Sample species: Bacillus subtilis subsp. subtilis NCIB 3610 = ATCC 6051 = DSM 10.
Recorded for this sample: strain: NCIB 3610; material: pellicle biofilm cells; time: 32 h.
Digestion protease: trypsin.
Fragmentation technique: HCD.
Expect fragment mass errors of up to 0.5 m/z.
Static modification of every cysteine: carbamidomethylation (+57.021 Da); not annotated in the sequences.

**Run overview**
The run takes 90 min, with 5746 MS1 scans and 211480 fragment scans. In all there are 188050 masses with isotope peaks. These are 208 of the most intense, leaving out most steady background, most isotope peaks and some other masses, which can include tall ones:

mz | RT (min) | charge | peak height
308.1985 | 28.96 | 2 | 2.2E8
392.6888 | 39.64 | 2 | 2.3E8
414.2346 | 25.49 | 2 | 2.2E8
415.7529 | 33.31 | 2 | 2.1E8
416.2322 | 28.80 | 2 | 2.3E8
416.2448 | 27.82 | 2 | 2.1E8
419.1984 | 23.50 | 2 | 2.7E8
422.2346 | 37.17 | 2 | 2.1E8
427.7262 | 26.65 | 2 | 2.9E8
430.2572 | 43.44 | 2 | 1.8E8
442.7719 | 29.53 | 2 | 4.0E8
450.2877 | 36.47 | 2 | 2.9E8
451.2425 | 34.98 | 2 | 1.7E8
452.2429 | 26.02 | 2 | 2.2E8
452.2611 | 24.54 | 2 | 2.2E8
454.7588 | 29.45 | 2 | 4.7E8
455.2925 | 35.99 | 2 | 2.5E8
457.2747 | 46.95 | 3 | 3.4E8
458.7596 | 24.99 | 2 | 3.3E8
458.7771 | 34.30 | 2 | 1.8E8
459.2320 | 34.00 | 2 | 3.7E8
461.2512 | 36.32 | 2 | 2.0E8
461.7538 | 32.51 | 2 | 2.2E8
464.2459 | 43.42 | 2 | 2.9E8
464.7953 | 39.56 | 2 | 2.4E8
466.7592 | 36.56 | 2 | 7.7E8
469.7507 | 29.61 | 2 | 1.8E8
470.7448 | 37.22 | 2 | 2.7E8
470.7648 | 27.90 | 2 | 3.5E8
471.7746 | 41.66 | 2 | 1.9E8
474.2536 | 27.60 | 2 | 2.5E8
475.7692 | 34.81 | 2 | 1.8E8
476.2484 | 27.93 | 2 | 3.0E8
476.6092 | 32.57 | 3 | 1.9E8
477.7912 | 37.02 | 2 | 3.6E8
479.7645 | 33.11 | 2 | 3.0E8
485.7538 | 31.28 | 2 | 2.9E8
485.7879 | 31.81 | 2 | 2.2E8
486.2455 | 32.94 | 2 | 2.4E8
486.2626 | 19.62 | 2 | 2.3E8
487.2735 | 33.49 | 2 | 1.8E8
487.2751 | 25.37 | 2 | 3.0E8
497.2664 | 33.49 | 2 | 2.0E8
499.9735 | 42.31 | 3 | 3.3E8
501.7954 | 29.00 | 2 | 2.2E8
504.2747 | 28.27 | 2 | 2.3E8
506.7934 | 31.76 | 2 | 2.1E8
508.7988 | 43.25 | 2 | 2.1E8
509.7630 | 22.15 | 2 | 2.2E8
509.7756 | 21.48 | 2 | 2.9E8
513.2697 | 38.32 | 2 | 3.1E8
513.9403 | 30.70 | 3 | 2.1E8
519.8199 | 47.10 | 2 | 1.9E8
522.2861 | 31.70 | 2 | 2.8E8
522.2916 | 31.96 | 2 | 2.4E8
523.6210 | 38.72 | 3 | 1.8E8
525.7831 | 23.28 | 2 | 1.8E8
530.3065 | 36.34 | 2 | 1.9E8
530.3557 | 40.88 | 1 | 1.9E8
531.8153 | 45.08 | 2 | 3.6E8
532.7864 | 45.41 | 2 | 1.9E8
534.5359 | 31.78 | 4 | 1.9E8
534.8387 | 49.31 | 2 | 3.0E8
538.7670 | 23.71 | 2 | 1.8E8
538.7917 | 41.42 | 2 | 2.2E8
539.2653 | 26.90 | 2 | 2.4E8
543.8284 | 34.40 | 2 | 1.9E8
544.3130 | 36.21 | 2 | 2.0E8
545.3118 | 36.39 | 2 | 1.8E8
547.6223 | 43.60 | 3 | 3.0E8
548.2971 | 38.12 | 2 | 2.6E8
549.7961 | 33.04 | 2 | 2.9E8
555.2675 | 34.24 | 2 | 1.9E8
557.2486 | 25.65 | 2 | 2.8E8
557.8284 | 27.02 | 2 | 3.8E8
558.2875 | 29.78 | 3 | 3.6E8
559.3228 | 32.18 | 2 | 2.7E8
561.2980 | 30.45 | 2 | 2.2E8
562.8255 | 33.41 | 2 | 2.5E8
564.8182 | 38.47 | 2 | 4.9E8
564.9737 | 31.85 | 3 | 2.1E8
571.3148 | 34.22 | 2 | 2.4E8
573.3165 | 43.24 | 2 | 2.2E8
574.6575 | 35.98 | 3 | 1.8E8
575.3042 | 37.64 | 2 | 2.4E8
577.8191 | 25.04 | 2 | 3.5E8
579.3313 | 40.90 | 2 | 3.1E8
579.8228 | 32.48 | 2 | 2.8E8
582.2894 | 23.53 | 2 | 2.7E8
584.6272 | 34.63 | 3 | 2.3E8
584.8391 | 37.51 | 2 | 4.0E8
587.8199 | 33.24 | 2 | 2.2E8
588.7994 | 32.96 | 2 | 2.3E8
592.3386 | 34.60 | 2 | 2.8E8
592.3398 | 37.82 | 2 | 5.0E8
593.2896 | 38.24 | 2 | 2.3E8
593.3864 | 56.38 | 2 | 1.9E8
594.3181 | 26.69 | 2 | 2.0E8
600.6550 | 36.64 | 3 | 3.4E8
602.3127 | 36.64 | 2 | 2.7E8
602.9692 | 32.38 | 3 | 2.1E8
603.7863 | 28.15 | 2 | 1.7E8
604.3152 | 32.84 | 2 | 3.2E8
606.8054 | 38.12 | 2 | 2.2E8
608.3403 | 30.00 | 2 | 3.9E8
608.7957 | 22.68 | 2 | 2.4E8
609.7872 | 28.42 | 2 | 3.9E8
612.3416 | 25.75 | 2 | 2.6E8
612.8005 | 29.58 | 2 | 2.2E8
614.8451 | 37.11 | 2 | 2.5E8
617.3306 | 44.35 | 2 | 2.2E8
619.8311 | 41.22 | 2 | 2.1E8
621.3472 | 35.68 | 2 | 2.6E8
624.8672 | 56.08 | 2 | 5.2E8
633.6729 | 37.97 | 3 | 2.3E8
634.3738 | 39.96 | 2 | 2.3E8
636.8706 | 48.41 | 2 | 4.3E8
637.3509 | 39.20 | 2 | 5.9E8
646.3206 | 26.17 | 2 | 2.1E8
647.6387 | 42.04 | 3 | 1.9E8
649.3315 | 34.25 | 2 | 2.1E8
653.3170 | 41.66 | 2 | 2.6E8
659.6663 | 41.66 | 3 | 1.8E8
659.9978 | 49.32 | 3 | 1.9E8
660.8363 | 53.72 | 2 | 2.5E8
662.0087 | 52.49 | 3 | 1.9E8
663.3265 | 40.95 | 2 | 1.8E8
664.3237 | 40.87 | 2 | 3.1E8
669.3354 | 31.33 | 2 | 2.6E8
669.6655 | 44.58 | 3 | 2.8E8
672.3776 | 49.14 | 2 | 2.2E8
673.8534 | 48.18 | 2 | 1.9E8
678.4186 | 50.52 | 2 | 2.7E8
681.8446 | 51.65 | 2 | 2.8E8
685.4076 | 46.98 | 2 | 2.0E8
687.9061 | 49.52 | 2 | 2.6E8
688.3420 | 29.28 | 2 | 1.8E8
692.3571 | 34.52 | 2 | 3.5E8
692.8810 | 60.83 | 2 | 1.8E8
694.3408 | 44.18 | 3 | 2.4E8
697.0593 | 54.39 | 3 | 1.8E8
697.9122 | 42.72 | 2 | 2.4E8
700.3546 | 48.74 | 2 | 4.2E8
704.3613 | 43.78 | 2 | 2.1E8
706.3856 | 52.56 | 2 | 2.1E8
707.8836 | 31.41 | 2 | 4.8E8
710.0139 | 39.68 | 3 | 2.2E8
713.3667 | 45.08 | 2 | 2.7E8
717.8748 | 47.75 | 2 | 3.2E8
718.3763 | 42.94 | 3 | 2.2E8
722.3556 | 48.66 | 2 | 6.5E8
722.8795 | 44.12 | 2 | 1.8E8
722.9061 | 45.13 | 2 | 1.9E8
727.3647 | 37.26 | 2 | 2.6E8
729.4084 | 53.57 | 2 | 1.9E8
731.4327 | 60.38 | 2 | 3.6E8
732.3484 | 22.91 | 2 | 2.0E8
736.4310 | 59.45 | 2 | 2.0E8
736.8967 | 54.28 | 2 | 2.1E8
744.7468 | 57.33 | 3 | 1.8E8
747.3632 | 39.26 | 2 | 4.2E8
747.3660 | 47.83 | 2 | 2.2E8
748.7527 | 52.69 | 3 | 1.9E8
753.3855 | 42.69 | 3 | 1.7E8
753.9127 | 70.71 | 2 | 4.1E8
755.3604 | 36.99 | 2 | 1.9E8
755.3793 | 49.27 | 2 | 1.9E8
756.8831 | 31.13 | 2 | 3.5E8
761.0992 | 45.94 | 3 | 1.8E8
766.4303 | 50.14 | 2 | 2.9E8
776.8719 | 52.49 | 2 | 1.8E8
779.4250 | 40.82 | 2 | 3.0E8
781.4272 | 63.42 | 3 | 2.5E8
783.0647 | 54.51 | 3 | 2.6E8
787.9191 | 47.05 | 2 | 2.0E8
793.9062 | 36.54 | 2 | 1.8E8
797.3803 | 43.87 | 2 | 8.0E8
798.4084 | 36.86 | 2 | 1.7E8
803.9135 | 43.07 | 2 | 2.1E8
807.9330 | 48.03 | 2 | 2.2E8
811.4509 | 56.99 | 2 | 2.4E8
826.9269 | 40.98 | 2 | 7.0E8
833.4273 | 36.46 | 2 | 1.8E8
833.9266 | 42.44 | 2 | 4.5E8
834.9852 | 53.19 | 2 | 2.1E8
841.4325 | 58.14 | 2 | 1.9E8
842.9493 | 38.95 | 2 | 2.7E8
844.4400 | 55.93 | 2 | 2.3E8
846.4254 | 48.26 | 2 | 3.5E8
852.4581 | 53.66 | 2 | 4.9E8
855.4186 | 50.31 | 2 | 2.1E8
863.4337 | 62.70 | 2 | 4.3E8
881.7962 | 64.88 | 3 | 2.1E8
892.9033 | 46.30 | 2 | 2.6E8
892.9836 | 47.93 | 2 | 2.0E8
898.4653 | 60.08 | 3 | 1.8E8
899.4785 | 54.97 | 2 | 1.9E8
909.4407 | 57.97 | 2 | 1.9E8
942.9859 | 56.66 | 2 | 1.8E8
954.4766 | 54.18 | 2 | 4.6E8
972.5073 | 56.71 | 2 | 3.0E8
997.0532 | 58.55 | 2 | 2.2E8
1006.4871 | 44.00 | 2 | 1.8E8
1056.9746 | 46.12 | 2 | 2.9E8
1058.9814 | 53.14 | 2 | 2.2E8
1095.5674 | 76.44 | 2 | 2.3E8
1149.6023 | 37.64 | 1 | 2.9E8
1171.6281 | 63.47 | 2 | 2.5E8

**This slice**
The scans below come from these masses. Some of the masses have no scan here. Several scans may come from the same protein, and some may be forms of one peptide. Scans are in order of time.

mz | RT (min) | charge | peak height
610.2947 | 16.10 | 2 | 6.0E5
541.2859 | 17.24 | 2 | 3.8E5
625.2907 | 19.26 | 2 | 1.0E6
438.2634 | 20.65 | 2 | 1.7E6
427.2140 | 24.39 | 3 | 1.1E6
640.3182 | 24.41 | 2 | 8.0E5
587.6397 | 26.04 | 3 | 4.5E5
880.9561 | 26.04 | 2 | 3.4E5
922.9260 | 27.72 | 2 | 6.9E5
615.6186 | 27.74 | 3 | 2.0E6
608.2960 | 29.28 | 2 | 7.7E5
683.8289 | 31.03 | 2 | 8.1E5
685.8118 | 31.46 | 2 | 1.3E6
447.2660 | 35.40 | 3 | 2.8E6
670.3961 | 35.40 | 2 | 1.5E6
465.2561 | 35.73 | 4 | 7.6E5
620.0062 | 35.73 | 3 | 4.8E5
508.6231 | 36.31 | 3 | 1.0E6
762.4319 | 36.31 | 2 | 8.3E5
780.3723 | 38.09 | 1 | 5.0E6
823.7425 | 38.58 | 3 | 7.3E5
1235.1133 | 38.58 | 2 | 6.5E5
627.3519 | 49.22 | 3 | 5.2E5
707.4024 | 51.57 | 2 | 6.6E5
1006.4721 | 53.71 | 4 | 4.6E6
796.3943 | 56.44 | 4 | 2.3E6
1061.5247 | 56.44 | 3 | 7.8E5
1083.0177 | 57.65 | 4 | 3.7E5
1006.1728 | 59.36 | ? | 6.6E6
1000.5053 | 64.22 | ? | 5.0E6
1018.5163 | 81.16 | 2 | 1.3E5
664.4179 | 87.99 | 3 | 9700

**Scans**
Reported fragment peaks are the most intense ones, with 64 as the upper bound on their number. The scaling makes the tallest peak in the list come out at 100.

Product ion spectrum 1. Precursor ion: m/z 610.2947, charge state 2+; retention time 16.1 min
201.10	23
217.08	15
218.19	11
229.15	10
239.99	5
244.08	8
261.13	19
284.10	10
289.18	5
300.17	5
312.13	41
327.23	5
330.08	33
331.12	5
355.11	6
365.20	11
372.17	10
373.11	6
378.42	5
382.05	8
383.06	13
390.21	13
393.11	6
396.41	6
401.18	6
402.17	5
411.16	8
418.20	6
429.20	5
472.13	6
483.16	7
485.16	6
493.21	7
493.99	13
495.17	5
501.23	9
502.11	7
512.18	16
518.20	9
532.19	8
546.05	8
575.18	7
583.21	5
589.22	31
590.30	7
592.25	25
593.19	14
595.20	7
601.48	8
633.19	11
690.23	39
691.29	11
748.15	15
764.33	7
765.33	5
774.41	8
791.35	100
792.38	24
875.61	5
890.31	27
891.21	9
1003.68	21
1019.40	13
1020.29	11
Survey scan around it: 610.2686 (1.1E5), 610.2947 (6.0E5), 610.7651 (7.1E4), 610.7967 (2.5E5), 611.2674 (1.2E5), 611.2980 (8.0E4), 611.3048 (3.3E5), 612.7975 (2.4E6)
Ion assignments:
  261.13 y2
  390.21 y3
  518.20 y4
  589.22 y5
  690.23 y6
  791.35 y7
  890.31 y8
  1019.40 y9
  546.05 y10++
  201.10 b2
  330.08 b3
  429.20 b4
  244.08 y2-NH3
  372.17 y3-H2O
  774.41 y7-NH3
  312.13 b3-H2O
  411.16 b4-H2O
  512.18 b5-H2O
  401.18 a4
  501.23 y4-NH3 or y9-H2O++
  590.30 y5 13C
  691.29 y6 13C
  792.38 y7 13C
  891.21 y8 13C
First choice: EAEVTTAQENK (almost certain, 99%)
Protein: Serine/threonine-protein kinase PrkC (prkC, O34507)

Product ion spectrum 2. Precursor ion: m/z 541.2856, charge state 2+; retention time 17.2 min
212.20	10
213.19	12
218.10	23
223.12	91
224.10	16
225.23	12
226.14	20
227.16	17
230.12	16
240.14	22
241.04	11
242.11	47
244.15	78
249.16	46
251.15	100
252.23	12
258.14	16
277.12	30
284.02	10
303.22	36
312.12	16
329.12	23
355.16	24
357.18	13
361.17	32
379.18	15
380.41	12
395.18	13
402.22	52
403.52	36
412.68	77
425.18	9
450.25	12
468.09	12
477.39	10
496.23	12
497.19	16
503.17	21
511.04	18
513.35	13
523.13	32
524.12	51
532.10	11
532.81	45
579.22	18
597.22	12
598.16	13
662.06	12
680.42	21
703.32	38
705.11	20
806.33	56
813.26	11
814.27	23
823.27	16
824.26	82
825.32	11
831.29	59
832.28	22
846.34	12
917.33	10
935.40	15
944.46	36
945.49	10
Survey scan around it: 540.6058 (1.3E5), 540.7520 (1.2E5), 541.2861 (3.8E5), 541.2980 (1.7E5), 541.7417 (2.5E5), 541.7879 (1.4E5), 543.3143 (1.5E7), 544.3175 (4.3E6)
Ion assignments:
  218.10 y2
  402.22 y4
  503.17 y5
  703.32 y7
  831.29 y8
  944.46 y9
  251.15 b2
  379.18 b3
  450.25 b4
  579.22 b5
  680.42 b6
  935.40 b9
  361.17 b3-H2O
  846.34 b8-H2O
  917.33 b9-H2O
  223.12 a2
  532.10 precursor-H2O++
  832.28 y8 13C
  945.49 y9 13C
First choice: HLQAETPSAK (almost certain, 99%)
Protein: Serine/threonine-protein kinase PrkC (prkC, O34507)

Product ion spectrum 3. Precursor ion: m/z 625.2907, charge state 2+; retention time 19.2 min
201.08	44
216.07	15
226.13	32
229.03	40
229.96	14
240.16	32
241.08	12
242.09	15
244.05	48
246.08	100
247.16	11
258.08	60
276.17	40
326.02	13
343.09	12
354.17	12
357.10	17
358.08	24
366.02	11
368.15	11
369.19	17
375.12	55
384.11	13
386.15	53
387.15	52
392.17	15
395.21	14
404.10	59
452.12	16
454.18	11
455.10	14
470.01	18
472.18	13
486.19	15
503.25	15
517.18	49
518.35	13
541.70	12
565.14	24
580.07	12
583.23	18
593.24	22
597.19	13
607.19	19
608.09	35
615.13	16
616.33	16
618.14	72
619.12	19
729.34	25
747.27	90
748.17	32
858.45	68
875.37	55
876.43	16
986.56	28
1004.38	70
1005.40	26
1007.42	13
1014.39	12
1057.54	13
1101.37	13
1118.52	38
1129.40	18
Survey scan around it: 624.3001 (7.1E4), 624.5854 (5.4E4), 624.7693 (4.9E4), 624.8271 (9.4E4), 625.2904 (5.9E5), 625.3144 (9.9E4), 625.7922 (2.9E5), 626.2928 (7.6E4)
Ion assignments:
  276.17 y2
  404.10 y3
  517.18 y4
  618.14 y5
  747.27 y6
  875.37 y7
  1004.38 y8
  1118.52 y9
  246.08 b2
  375.12 b3
  729.34 y6-H2O
  1101.37 y9-NH3
  229.03 b2-NH3
  357.10 b3-H2O
  358.08 b3-NH3
  615.13 b5-NH3
  616.33 precursor-H2O++
  518.35 y4 13C
  619.12 y5 13C
  748.17 y6 13C
  876.43 y7 13C
  1005.40 y8 13C
First choice: MNEQETIQEK (almost certain, 99%)
Protein: GTPase HflX (hflX, P94478)

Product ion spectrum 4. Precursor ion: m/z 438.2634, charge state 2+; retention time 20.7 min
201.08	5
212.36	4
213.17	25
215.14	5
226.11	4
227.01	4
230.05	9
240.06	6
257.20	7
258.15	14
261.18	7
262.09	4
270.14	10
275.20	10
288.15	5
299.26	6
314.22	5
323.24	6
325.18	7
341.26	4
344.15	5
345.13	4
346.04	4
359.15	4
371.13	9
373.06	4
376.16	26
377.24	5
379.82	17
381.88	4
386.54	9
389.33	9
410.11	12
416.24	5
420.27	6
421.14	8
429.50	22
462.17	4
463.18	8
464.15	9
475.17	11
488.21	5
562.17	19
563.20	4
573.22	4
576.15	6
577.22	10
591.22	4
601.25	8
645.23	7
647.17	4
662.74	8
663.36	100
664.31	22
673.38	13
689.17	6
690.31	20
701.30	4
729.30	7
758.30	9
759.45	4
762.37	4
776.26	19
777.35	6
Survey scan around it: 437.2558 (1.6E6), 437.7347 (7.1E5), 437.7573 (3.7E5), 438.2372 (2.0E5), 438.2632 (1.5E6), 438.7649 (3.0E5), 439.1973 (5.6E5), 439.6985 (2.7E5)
Ion assignments:
  275.20 y2
  376.16 y3
  475.17 y4
  562.17 y5
  663.36 y6
  776.26 y7
  213.17 b2
  314.22 b3
  601.25 b6
  729.30 b7
  258.15 y2-NH3
  359.15 y3-NH3
  645.23 y6-H2O
  758.30 y7-H2O
  429.50 precursor-H2O++
  377.24 y3 13C
  563.20 y5 13C
  664.31 y6 13C
  777.35 y7 13C
First choice: VLTSVTQK (almost certain, 99%)
Protein: GTPase HflX (hflX, P94478)

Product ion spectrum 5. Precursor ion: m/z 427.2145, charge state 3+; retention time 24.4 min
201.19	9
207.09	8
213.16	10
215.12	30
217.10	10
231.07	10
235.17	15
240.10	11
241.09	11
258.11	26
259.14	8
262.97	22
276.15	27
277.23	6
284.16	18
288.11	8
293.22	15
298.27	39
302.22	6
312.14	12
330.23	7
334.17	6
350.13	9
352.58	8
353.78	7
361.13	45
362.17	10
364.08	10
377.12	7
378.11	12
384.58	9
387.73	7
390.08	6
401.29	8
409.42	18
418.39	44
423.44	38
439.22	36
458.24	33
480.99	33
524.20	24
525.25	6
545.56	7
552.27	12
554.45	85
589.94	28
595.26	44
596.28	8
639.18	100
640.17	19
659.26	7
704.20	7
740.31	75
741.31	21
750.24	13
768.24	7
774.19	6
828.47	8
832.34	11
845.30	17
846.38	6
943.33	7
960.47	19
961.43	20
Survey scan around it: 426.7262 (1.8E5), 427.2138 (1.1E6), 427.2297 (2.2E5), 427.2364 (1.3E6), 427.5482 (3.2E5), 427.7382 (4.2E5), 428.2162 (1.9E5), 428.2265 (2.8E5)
Ion assignments:
  276.15 y2
  390.08 y3
  659.26 y5
  330.23 y5++
  845.30 y7
  423.44 y7++
  960.47 y8
  480.99 y8++
  554.45 y9++
  589.94 y10++
  258.11 y2-H2O
  846.38 y7 13C
First choice: TAFDADRLNEK (about even, 50%); or TAFDADRINEK (about even, 50%)
Protein: Serine/threonine-protein kinase PrkC (prkC, O34507)

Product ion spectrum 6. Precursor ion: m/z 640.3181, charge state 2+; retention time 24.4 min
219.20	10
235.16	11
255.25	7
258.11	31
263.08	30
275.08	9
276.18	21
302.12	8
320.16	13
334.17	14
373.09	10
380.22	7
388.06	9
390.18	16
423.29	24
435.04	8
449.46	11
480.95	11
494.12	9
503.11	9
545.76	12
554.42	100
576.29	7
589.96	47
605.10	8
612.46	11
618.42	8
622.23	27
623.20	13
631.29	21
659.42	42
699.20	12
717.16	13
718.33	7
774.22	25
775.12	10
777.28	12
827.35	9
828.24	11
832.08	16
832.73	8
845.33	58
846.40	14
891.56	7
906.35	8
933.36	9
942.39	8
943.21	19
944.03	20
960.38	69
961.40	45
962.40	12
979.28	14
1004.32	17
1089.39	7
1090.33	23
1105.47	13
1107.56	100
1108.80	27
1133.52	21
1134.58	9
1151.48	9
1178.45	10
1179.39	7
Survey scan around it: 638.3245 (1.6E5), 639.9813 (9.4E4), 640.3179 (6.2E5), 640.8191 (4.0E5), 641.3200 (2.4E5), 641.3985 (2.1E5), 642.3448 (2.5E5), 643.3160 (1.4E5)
Ion assignments:
  276.18 y2
  390.18 y3
  659.42 y5
  845.33 y7
  423.29 y7++
  960.38 y8
  480.95 y8++
  1107.56 y9
  554.42 y9++
  1178.45 y10
  589.96 y10++
  320.16 b3
  435.04 b4
  777.28 b7
  1004.32 b9
  1133.52 b10
  258.11 y2-H2O
  1089.39 y9-H2O
  302.12 b3-H2O
  380.22 b7-H2O++
  1105.47 a10
  631.29 precursor-H2O++
  846.40 y7 13C
  961.40 y8 13C
  1134.58 b10 13C
  1179.39 y10 13C
First choice: TAFDADRLNEK (about even, 50%); or TAFDADRINEK (about even, 50%)
Protein: Serine/threonine-protein kinase PrkC (prkC, O34507)

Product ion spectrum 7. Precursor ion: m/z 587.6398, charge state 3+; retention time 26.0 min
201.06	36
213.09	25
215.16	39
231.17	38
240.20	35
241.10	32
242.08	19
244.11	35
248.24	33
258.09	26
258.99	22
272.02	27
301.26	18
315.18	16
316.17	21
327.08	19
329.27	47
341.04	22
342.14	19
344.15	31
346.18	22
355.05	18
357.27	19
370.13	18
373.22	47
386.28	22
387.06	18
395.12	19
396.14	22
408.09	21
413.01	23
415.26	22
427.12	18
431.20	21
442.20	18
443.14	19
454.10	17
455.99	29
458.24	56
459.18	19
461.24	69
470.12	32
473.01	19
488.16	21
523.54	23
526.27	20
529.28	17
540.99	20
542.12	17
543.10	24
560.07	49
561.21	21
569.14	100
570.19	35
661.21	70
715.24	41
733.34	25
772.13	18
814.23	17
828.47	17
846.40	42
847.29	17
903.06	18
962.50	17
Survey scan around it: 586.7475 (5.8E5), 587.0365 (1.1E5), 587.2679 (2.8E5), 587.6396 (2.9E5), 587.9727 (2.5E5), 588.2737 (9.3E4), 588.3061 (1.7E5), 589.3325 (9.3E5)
Ion assignments:
  346.18 y3
  461.24 y4
  231.17 y4++
  560.07 y5
  661.21 y6
  395.12 y7++
  846.40 y8
  523.54 y10++
  715.24 b7
  814.23 b8
  408.09 b8++
  458.24 b9++
  443.14 y4-H2O
  413.01 b4-NH3
  526.27 b5-NH3
  543.10 b5 or y5-NH3
  561.21 y5 13C
  847.29 y8 13C
First choice: AKTEIGDVTGQTVDQAK (almost certain, 99%)
Protein: Serine/threonine-protein kinase PrkC (prkC, O34507)

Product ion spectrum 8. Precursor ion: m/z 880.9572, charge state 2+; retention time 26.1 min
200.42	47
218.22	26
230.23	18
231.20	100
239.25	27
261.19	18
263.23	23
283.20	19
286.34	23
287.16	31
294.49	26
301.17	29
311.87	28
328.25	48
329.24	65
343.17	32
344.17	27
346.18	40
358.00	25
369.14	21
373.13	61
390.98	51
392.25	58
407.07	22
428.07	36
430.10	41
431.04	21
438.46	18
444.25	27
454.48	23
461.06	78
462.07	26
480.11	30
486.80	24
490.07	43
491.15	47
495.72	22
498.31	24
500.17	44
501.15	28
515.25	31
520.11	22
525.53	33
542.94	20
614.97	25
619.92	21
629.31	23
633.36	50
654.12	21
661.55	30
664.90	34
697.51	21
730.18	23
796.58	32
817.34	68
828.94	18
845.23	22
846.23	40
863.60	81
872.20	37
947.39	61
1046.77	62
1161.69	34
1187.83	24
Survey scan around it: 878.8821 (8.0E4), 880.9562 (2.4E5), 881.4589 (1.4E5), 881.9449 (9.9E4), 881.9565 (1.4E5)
The same neutral mass as scan 7, in a different charge state and at about the same time. The peaks in common include that scan's y3, y4 and y8.
Ion assignments:
  218.22 y2
  346.18 y3
  461.06 y4
  846.23 y8
  947.39 y9
  1046.77 y10
  1161.69 y11
  301.17 b3
  430.10 b4
  486.80 b10++
  444.25 y4-NH3
  283.20 b3-H2O
  872.20 precursor-H2O++
  462.07 y4 13C
First choice: AKTEIGDVTGQTVDQAK (almost certain, 99%)
Protein: Serine/threonine-protein kinase PrkC (prkC, O34507)

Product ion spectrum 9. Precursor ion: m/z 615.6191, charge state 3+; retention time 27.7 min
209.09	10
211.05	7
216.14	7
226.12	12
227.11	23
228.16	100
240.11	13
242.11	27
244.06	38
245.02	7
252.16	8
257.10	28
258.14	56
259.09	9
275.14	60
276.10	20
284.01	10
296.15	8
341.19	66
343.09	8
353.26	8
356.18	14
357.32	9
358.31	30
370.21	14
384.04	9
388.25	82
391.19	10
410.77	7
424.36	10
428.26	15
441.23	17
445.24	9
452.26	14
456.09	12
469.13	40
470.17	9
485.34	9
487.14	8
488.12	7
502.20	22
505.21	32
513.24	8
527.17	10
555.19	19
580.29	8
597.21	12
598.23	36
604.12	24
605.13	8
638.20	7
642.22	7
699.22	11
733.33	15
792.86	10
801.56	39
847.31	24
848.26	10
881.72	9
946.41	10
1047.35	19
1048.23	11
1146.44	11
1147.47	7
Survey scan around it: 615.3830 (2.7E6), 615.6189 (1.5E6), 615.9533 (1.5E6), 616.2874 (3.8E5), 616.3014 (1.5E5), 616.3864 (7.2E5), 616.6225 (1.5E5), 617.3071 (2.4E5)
Ion assignments:
  276.10 y2
  391.19 y3
  505.21 y4
  604.12 y5
  733.33 y6
  847.31 y7
  424.36 y7++
  946.41 y8
  1047.35 y9
  1146.44 y10
  642.22 y11++
  801.56 y14++
  244.06 b2
  699.22 b6
  258.14 y2-H2O
  487.14 y4-H2O
  226.12 b2-H2O
  227.11 b2-NH3
  284.01 b3-NH3
  441.23 b8-H2O++
  216.14 a2
  605.13 y5 13C
  848.26 y7 13C
  1048.23 y9 13C
  1147.47 y10 13C
First choice: DQGFNHVTVNEVNDEK (almost certain, 99%)
Protein: Serine/threonine-protein kinase PrkC (prkC, O34507)

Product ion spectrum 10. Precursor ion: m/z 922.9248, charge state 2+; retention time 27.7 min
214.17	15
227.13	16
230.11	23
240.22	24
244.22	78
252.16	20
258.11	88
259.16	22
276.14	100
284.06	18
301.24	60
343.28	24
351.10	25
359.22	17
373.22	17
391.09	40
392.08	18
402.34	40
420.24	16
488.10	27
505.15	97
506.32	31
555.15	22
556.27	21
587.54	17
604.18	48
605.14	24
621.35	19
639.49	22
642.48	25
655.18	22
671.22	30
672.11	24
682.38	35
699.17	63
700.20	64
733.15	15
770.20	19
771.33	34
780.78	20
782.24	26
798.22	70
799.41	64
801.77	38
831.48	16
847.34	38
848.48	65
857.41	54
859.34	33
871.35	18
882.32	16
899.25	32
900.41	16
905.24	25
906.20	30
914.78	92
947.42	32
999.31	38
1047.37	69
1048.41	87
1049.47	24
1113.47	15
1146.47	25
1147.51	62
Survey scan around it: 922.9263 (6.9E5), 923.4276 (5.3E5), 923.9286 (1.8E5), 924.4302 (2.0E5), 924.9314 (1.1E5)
Same neutral mass as scan 9, at another charge and at about the same time. Recurring here: that scan's y4, y5, y6, y7, y9, y10, y11++ and y14++.
Ion assignments:
  276.14 y2
  391.09 y3
  505.15 y4
  604.18 y5
  733.15 y6
  847.34 y7
  1047.37 y9
  1146.47 y10
  642.48 y11++
  801.77 y14++
  699.17 b6
  798.22 b7
  899.25 b8
  621.35 b11++
  488.10 y4-NH3
  227.13 b2-NH3
  284.06 b3-NH3
  882.32 b8-NH3
  671.22 a6
  770.20 a7
  871.35 a8
  506.32 y4 13C
  605.14 y5 13C
  900.41 b8 13C
First choice: DQGFNHVTVNEVNDEK (almost certain, 99%)
Protein: Serine/threonine-protein kinase PrkC (prkC, O34507)

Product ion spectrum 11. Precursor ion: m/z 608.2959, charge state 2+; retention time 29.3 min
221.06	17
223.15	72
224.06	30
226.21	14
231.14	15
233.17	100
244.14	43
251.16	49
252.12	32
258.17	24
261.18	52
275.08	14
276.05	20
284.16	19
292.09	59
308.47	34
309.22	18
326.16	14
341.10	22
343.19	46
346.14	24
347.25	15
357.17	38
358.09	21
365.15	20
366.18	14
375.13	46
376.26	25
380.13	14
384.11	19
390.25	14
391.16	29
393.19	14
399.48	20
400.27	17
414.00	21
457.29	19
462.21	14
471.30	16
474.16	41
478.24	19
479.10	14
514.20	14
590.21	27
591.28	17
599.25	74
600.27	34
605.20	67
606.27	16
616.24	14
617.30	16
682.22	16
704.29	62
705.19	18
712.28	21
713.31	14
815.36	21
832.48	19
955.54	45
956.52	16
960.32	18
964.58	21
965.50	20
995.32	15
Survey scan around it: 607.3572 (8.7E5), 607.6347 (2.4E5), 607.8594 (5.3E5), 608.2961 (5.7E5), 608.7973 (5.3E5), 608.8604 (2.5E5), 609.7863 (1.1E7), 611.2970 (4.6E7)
Ion assignments:
  261.18 y2
  375.13 y3
  474.16 y4
  605.20 y5
  704.29 y6
  832.48 y7
  995.32 y8
  221.06 b2
  384.11 b3
  357.17 y3-H2O
  815.36 y7-NH3
  599.25 precursor-H2O++
  606.27 y5 13C
  705.19 y6 13C
First choice: GYYQVMVNNK (almost certain, 99%)
Protein: Serine/threonine-protein kinase PrkC (prkC, O34507)

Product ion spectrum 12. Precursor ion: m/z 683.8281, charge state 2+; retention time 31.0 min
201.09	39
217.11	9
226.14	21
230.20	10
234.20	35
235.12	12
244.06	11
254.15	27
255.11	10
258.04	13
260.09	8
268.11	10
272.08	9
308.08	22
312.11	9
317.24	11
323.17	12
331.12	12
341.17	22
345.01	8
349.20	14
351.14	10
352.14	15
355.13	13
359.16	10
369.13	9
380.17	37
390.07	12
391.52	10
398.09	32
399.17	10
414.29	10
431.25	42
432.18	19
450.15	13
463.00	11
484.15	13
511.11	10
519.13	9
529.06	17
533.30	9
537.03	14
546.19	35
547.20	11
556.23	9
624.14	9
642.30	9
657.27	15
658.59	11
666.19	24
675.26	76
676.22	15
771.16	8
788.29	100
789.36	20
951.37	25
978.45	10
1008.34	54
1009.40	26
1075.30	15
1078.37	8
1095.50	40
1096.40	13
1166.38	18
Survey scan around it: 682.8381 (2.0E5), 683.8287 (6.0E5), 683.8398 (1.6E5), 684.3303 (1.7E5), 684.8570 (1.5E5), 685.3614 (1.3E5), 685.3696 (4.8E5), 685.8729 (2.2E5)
Ion assignments:
  260.09 y2
  317.24 y3
  431.25 y4
  546.19 y5
  675.26 y6
  788.29 y7
  951.37 y8
  1008.34 y9
  1095.50 y10
  1166.38 y11
  201.09 b2
  272.08 b3
  359.16 b4
  657.27 y6-H2O
  1078.37 y10-NH3
  254.15 b3-H2O
  341.17 b4-H2O
  398.09 b5-H2O
  244.06 a3
  331.12 a4
  399.17 b5-H2O 13C
  547.20 y5 13C
  676.22 y6 13C
  789.36 y7 13C
  1009.40 y9 13C
  1096.40 y10 13C
First choice: EAASGYLEDNGLK (almost certain, 99%)
Protein: Serine/threonine-protein kinase PrkC (prkC, O34507)

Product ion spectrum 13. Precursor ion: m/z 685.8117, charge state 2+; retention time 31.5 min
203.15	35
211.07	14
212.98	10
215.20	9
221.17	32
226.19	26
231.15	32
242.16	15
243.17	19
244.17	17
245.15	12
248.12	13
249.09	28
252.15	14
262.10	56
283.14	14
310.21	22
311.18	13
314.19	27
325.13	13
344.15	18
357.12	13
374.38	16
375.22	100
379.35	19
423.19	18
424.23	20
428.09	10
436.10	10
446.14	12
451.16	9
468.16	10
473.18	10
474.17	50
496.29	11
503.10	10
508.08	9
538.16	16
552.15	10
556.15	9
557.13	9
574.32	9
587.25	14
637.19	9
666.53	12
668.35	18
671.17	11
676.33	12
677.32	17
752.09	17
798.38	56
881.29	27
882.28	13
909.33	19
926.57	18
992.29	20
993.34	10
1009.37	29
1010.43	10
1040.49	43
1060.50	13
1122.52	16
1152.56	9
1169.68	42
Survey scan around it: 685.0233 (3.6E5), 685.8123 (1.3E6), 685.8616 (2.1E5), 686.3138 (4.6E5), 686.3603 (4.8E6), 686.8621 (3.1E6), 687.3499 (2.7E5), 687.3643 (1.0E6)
Ion assignments:
  248.12 y2
  508.08 y4
  637.19 y5
  881.29 y7
  1009.37 y8
  1122.52 y9
  249.09 b2
  992.29 b8
  344.15 b3-H2O
  473.18 b4-NH3
  221.17 a2
  231.15 b2-H2O or y2-NH3
  882.28 y7 13C
  993.34 b8 13C
  1010.43 y8 13C
First choice: FTIQEDEEMTK (almost certain, 99%)
Protein: Serine/threonine-protein kinase PrkC (prkC, O34507)

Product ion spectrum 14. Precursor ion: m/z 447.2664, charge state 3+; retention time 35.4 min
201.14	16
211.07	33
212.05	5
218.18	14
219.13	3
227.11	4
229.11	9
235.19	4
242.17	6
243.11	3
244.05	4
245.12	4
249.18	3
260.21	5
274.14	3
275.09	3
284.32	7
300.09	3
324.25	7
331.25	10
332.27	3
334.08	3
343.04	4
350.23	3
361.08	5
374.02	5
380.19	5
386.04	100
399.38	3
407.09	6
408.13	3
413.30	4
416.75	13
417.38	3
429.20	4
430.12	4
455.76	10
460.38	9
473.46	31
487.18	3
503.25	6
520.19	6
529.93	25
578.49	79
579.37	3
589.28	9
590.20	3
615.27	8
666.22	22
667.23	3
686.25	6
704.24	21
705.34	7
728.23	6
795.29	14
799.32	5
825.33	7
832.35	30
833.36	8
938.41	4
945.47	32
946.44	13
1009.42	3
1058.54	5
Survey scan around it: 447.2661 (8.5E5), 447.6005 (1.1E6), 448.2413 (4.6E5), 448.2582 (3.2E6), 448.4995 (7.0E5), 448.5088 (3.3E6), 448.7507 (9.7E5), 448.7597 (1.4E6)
Ion assignments:
  218.18 y2
  331.25 y3
  460.38 y4
  589.28 y5
  704.24 y6
  832.35 y7
  416.75 y7++
  945.47 y8
  473.46 y8++
  1058.54 y9
  529.93 y9++
  578.49 y10++
  386.04 y10+++
  1009.42 b9
  201.14 y2-NH3
  590.20 y5 13C
  705.34 y6 13C
  833.36 y7 13C
  946.44 y8 13C
First choice: AIPIIKDEELAK (almost certain, 99%)
Protein: Serine/threonine-protein kinase PrkC (prkC, O34507)

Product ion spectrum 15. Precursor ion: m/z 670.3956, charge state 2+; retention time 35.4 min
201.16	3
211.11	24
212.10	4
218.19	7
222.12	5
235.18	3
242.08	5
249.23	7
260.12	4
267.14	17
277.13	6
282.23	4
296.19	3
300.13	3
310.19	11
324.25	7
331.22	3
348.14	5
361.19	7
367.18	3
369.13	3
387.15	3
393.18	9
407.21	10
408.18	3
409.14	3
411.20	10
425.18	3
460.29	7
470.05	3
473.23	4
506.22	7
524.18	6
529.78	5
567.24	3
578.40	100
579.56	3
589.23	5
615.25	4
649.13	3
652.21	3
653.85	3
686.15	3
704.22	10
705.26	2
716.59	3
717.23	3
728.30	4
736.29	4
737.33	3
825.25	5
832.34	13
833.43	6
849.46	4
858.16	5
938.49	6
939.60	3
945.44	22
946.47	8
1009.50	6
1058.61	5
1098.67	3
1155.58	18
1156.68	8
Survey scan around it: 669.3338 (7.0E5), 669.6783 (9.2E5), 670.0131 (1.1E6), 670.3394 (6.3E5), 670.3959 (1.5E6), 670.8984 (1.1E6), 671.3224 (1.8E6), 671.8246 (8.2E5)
The same neutral mass as scan 14, at another charge and at about the same time. Recurring here: that scan's y5, y6, y7, y8, y8++, y9, y9++ and y10++.
Ion assignments:
  218.19 y2
  331.22 y3
  460.29 y4
  589.23 y5
  704.22 y6
  832.34 y7
  945.44 y8
  473.23 y8++
  1058.61 y9
  529.78 y9++
  1155.58 y10
  578.40 y10++
  282.23 b3
  1009.50 b9
  367.18 a4
  310.19 b6-NH3++ or b6-H2O++
  705.26 y6 13C
  833.43 y7 13C
  946.47 y8 13C
  1156.68 y10 13C
First choice: AIPIIKDEELAK (almost certain, 99%)
Protein: Serine/threonine-protein kinase PrkC (prkC, O34507)

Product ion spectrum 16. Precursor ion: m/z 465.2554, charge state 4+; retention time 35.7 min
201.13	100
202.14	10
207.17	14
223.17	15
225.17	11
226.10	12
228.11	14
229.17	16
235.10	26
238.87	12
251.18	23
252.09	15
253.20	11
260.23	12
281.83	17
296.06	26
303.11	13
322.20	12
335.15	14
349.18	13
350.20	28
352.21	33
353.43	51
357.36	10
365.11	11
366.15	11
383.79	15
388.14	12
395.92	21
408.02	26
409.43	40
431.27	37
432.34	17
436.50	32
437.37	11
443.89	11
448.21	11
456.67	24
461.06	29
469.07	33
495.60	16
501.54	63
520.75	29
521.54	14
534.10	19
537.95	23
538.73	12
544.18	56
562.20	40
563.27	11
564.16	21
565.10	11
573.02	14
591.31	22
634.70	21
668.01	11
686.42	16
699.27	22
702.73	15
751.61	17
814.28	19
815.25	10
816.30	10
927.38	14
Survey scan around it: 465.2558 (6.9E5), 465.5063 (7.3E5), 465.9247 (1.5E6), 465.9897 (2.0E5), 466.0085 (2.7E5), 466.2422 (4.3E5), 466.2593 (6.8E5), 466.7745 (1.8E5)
Ion assignments:
  260.23 y2
  431.27 y4
  562.20 y5
  699.27 y6
  814.28 y7
  927.38 y8
  520.75 y9++
  702.73 y12++
  469.07 y12+++
  751.61 y13++
  501.54 y13+++
  591.31 b5
  296.06 b5++
  353.43 b6++
  201.13 a2
  544.18 y5-H2O or y14+++
  563.27 y5 13C
  815.25 y7 13C
First choice: DIKPHNILIDHMGNIK (almost certain, 99%)
Protein: Serine/threonine-protein kinase PrkC (prkC, O34507)

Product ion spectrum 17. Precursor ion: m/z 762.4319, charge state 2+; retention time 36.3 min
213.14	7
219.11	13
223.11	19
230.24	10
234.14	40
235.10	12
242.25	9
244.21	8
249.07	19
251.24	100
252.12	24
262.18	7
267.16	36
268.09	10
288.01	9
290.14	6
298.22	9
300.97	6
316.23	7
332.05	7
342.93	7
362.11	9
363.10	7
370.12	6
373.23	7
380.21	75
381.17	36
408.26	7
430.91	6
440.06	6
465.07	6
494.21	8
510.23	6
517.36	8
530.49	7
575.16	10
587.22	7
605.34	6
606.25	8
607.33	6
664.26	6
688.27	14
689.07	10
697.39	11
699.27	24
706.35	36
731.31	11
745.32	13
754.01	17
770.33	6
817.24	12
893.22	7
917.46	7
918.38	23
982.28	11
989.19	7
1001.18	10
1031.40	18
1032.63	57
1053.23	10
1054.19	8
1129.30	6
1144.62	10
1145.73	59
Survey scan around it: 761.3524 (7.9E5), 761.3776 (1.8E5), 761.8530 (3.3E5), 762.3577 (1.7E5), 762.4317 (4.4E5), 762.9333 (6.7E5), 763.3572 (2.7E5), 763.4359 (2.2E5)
Ion assignments:
  288.01 y2
  575.16 y5
  688.27 y6
  917.46 y8
  1031.40 y9
  1144.62 y10
  706.35 y12++
  251.24 b2
  380.21 b3
  370.12 y3-NH3
  362.11 b3-H2O
  223.11 a2
First choice: IHEINTQLSTVIR (almost certain, 99%)
Protein: GTPase HflX (hflX, P94478)

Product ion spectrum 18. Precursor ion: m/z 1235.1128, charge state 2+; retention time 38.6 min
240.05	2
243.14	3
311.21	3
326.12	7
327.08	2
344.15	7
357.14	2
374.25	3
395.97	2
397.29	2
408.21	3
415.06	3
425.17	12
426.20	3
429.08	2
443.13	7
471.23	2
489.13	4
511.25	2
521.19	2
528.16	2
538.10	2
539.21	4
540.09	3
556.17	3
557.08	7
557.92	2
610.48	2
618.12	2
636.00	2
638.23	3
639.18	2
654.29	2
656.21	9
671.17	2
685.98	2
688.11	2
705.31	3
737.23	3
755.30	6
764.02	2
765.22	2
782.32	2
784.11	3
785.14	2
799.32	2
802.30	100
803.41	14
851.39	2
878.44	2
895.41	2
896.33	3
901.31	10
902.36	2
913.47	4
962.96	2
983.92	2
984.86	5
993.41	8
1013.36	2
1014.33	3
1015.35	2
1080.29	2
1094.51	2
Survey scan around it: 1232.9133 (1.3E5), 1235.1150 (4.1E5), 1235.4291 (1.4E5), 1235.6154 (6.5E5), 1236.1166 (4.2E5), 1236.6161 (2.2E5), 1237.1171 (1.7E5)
Ion assignments:
  374.25 y3
  489.13 y4
  618.12 y5
  705.31 y6
  802.30 y7
  901.31 y8
  1014.33 y9
  243.14 b3
  344.15 b4
  443.13 b5
  556.17 b6
  671.17 b7
  799.32 b8
  913.47 b9
  471.23 y4-H2O
  326.12 b4-H2O
  425.17 b5-H2O
  538.10 b6-H2O
  539.21 b6-NH3
  895.41 b9-H2O
  896.33 b9-NH3
  993.41 b10-NH3
  415.06 a5
  803.41 y7 13C
  902.36 y8 13C
  1015.35 y9 13C
First choice: NAGTVIDQNPSAGTELVPSEDQVK (almost certain, 99%)
Protein: Serine/threonine-protein kinase PrkC (prkC, O34507)

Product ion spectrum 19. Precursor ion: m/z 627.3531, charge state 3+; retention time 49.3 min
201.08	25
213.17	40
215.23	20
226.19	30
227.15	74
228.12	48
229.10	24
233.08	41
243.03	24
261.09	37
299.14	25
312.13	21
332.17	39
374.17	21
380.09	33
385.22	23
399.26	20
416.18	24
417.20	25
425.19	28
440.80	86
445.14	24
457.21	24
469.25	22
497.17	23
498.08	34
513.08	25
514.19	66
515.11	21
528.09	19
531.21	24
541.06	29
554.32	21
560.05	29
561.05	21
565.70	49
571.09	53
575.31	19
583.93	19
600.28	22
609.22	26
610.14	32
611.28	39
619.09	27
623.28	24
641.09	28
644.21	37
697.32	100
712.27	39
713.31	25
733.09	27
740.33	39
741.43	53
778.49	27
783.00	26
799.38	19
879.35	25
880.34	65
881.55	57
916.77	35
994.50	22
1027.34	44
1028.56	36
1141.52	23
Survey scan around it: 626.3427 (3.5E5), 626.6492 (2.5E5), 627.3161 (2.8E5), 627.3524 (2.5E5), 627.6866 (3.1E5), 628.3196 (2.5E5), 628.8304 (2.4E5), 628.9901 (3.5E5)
Ion assignments:
  600.28 y5
  571.09 y10++
  712.27 y13++
  457.21 b3
  554.32 b4
  740.33 b6
  469.25 y4-NH3
  623.28 b5-H2O
  641.09 b11++ or b5
First choice: RWNPSVPQSVENIILK (highly likely, 85%); or anything else (less likely, 15%)
Protein: Serine/threonine-protein kinase PrkC (prkC, O34507)

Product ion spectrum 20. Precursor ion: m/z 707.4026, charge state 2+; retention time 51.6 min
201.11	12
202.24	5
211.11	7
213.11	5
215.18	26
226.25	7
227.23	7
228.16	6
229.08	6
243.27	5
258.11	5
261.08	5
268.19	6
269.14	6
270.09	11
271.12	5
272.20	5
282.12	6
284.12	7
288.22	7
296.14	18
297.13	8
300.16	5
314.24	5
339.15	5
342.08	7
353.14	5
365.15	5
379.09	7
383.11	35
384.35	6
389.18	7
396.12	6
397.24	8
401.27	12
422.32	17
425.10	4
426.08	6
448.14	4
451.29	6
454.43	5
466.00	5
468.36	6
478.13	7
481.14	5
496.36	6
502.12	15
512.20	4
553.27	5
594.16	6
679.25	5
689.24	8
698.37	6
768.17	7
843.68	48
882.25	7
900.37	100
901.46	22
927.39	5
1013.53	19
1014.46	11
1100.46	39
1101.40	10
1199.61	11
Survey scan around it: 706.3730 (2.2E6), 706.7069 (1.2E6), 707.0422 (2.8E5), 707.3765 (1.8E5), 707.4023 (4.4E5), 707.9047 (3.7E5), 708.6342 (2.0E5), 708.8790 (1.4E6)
Ion assignments:
  288.22 y2
  389.18 y3
  502.12 y4
  843.68 y7
  422.32 y7++
  900.37 y8
  1013.53 y9
  1100.46 y10
  1199.61 y11
  215.18 b2
  314.24 b3
  401.27 b4
  270.09 y2-H2O
  296.14 b3-H2O
  383.11 b4-H2O
  496.36 b5-H2O
  553.27 b6-H2O
  698.37 precursor-H2O++
  901.46 y8 13C
  1014.46 y9 13C
  1101.40 y10 13C
First choice: LTVSIGPEDITLR (almost certain, 99%)
Protein: Serine/threonine-protein kinase PrkC (prkC, O34507)

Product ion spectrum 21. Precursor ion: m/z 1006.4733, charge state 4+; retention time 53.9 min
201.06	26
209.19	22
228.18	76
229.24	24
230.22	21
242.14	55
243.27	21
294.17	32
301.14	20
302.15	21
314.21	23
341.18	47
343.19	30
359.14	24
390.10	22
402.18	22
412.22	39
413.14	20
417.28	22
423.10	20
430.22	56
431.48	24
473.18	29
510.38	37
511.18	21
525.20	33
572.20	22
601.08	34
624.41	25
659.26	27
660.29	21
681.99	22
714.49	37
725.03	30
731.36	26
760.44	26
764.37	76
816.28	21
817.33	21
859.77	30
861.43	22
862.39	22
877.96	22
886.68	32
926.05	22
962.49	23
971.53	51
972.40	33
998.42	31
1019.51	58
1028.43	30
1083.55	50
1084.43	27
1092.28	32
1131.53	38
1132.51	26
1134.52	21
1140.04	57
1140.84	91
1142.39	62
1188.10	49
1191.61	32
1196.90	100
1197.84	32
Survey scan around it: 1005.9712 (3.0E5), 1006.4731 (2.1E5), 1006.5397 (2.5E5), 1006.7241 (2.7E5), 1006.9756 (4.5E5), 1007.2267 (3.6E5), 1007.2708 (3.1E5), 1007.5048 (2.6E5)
Ion assignments:
  294.17 y2
  423.10 y3
  816.28 y6
  1131.53 y9
  971.53 y17++
  1028.43 y18++
  1092.28 y19++
  228.18 b2
  341.18 b3
  301.14 b5++
  962.49 y17-H2O++
  1132.51 y9 13C
First choice: VKIPYEPENEGDELQVQIAVDDADHSISDTYEEFK (highly likely, 90%)
Protein: Serine/threonine-protein kinase PrkC (prkC, O34507)

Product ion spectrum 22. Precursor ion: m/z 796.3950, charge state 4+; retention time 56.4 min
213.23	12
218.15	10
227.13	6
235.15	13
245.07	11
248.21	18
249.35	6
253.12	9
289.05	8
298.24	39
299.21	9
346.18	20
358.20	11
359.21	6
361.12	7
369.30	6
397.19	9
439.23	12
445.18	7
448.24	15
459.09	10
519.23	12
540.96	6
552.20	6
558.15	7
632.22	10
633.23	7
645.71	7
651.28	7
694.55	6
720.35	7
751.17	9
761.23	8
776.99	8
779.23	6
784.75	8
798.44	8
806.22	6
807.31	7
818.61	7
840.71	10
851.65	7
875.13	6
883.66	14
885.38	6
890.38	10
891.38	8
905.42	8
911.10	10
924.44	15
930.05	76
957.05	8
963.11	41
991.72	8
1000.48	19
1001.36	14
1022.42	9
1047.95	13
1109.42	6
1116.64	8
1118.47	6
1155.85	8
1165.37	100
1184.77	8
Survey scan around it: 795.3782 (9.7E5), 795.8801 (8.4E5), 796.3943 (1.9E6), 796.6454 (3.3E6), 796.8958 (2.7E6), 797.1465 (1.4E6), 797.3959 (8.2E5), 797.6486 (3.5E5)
Ion assignments:
  248.21 y2
  361.12 y3
  448.24 y4
  519.23 y5
  632.22 y6
  761.23 y7
  890.38 y8
  818.61 y14++
  1047.95 y18++
  776.99 y20+++
  1000.48 y26+++
  298.24 b3
  397.19 b4
  369.30 a4
  924.44 a9
First choice: AILVGCQLPHITDEHFENSMEELASLTK (highly likely, 90%)
Protein: GTPase HflX (hflX, P94478)

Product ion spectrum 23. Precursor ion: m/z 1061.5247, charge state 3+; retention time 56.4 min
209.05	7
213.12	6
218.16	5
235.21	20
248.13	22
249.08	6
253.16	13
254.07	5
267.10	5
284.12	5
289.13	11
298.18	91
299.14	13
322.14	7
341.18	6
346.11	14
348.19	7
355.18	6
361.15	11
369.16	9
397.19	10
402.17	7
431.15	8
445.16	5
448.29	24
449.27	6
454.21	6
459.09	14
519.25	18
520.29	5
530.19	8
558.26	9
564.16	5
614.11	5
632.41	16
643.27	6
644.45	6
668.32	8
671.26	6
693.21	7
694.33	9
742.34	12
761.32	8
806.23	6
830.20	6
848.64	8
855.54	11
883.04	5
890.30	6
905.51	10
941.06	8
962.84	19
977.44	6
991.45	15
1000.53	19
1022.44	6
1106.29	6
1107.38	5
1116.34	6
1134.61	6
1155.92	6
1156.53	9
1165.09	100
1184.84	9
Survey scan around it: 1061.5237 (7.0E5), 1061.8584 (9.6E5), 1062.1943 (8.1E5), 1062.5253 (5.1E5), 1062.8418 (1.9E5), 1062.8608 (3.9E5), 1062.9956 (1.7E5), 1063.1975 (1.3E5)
The same neutral mass as scan 22, at another charge and at about the same time. Shared peaks include that scan's b3, b4, y2, y3, y4, y5, y6 and y7.
Ion assignments:
  248.13 y2
  361.15 y3
  448.29 y4
  519.25 y5
  632.41 y6
  761.32 y7
  298.18 b3
  397.19 b4
  454.21 b5
  742.34 b7
  855.54 b8
  449.27 y4 13C
  520.29 y5 13C
First choice: AILVGCQLPHITDEHFENSMEELASLTK (almost certain, 99%)
Protein: GTPase HflX (hflX, P94478)

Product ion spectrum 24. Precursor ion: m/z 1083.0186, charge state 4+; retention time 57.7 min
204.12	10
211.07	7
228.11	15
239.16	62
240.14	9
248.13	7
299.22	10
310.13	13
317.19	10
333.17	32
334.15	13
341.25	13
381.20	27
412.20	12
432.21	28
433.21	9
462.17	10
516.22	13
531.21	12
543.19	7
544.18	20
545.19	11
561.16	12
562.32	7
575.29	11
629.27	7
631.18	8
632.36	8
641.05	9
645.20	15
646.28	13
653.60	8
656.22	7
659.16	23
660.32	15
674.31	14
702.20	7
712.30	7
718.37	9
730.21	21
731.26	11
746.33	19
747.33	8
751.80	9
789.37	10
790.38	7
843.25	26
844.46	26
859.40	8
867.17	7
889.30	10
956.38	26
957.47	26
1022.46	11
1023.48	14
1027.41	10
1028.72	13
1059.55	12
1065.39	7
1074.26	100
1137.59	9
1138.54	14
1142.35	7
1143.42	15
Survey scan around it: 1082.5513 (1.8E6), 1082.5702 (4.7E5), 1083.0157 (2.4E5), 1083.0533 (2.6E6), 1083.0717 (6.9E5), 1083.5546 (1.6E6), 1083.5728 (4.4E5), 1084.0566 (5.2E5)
Ion assignments: none
First choice: no peptide assigned

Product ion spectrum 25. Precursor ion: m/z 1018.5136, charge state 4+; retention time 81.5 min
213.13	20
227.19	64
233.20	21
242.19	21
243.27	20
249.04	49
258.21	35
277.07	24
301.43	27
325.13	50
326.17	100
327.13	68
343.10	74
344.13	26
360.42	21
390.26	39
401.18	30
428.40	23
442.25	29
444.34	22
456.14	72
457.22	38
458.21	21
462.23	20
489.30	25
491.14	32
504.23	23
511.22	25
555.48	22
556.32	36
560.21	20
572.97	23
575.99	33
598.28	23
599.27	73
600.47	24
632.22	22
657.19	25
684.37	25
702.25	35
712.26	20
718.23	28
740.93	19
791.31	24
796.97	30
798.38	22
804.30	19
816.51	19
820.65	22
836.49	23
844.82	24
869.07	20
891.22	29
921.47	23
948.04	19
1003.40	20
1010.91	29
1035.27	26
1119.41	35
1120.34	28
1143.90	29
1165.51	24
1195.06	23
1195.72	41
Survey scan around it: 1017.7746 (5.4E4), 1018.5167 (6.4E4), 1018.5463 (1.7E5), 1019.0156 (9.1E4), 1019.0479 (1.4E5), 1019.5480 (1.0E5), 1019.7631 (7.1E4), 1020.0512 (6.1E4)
Ion assignments: none
First choice: unassigned

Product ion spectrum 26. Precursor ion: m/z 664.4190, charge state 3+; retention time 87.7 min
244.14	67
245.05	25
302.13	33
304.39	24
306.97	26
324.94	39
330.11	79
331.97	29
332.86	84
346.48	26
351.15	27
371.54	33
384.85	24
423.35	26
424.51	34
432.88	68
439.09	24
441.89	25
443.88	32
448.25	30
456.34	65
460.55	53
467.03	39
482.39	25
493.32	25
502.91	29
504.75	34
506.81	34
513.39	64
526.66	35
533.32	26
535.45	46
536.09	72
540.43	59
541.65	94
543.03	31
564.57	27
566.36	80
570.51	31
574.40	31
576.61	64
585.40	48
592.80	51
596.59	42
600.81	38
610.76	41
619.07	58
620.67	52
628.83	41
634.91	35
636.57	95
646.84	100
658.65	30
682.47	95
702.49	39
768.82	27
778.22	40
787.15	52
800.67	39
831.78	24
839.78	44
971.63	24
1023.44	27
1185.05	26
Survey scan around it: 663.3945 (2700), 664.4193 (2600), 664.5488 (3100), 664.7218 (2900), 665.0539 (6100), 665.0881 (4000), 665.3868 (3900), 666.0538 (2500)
Ion assignments: none
First choice: none found

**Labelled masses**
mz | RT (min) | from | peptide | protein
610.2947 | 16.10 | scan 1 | EAEVTTAQENK | prkC
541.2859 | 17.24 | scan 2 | HLQAETPSAK | prkC
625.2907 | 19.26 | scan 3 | MNEQETIQEK | hflX
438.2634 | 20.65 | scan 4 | VLTSVTQK | hflX
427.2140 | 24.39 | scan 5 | TAFDADRLNEK (I or L uncertain) | prkC
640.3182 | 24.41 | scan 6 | TAFDADRLNEK (I or L uncertain) | prkC
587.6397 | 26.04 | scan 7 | AKTEIGDVTGQTVDQAK | prkC
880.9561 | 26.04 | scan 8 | AKTEIGDVTGQTVDQAK | prkC
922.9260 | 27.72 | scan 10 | DQGFNHVTVNEVNDEK | prkC
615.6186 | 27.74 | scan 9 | DQGFNHVTVNEVNDEK | prkC
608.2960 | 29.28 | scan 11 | GYYQVMVNNK | prkC
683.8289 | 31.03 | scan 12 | EAASGYLEDNGLK | prkC
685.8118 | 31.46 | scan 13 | FTIQEDEEMTK | prkC
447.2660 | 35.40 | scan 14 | AIPIIKDEELAK | prkC
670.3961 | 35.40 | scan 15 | AIPIIKDEELAK | prkC
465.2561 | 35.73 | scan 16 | DIKPHNILIDHMGNIK | prkC
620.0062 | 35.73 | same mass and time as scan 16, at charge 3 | DIKPHNILIDHMGNIK | prkC
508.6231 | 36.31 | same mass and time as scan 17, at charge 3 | IHEINTQLSTVIR | hflX
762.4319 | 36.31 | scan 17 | IHEINTQLSTVIR | hflX
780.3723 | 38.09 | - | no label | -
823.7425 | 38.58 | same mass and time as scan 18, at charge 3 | NAGTVIDQNPSAGTELVPSEDQVK | prkC
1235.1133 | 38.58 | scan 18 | NAGTVIDQNPSAGTELVPSEDQVK | prkC
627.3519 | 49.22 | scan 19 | RWNPSVPQSVENIILK | prkC
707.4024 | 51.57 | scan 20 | LTVSIGPEDITLR | prkC
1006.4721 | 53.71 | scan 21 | VKIPYEPENEGDELQVQIAVDDADHSISDTYEEFK | prkC
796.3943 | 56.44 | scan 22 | AILVGCQLPHITDEHFENSMEELASLTK | hflX
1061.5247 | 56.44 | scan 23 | AILVGCQLPHITDEHFENSMEELASLTK | hflX
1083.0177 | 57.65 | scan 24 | no label | -
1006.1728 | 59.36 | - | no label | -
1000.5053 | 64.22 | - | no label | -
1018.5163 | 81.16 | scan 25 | no label | -
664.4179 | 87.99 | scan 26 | no label | -

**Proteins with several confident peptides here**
- Scans 1, 2, 5, 6, 7, 8, 9, 10, 11, 12, 13, 14, 15, 16, 18, 19, 20 and 21: 14 peptides of Serine/threonine-protein kinase PrkC (prkC, O34507). These scans cover residues 134-149, 222-247, 269-279, 281-303, 309-319, 427-443, 448-500, 508-520, 573-607 and 626-635 of its 648 residues.
- Scans 3, 4, 17, 22 and 23: 4 peptides of GTPase HflX (hflX, P94478). These scans cover residues 1-38, 44-51 and 174-186 of its 420 residues.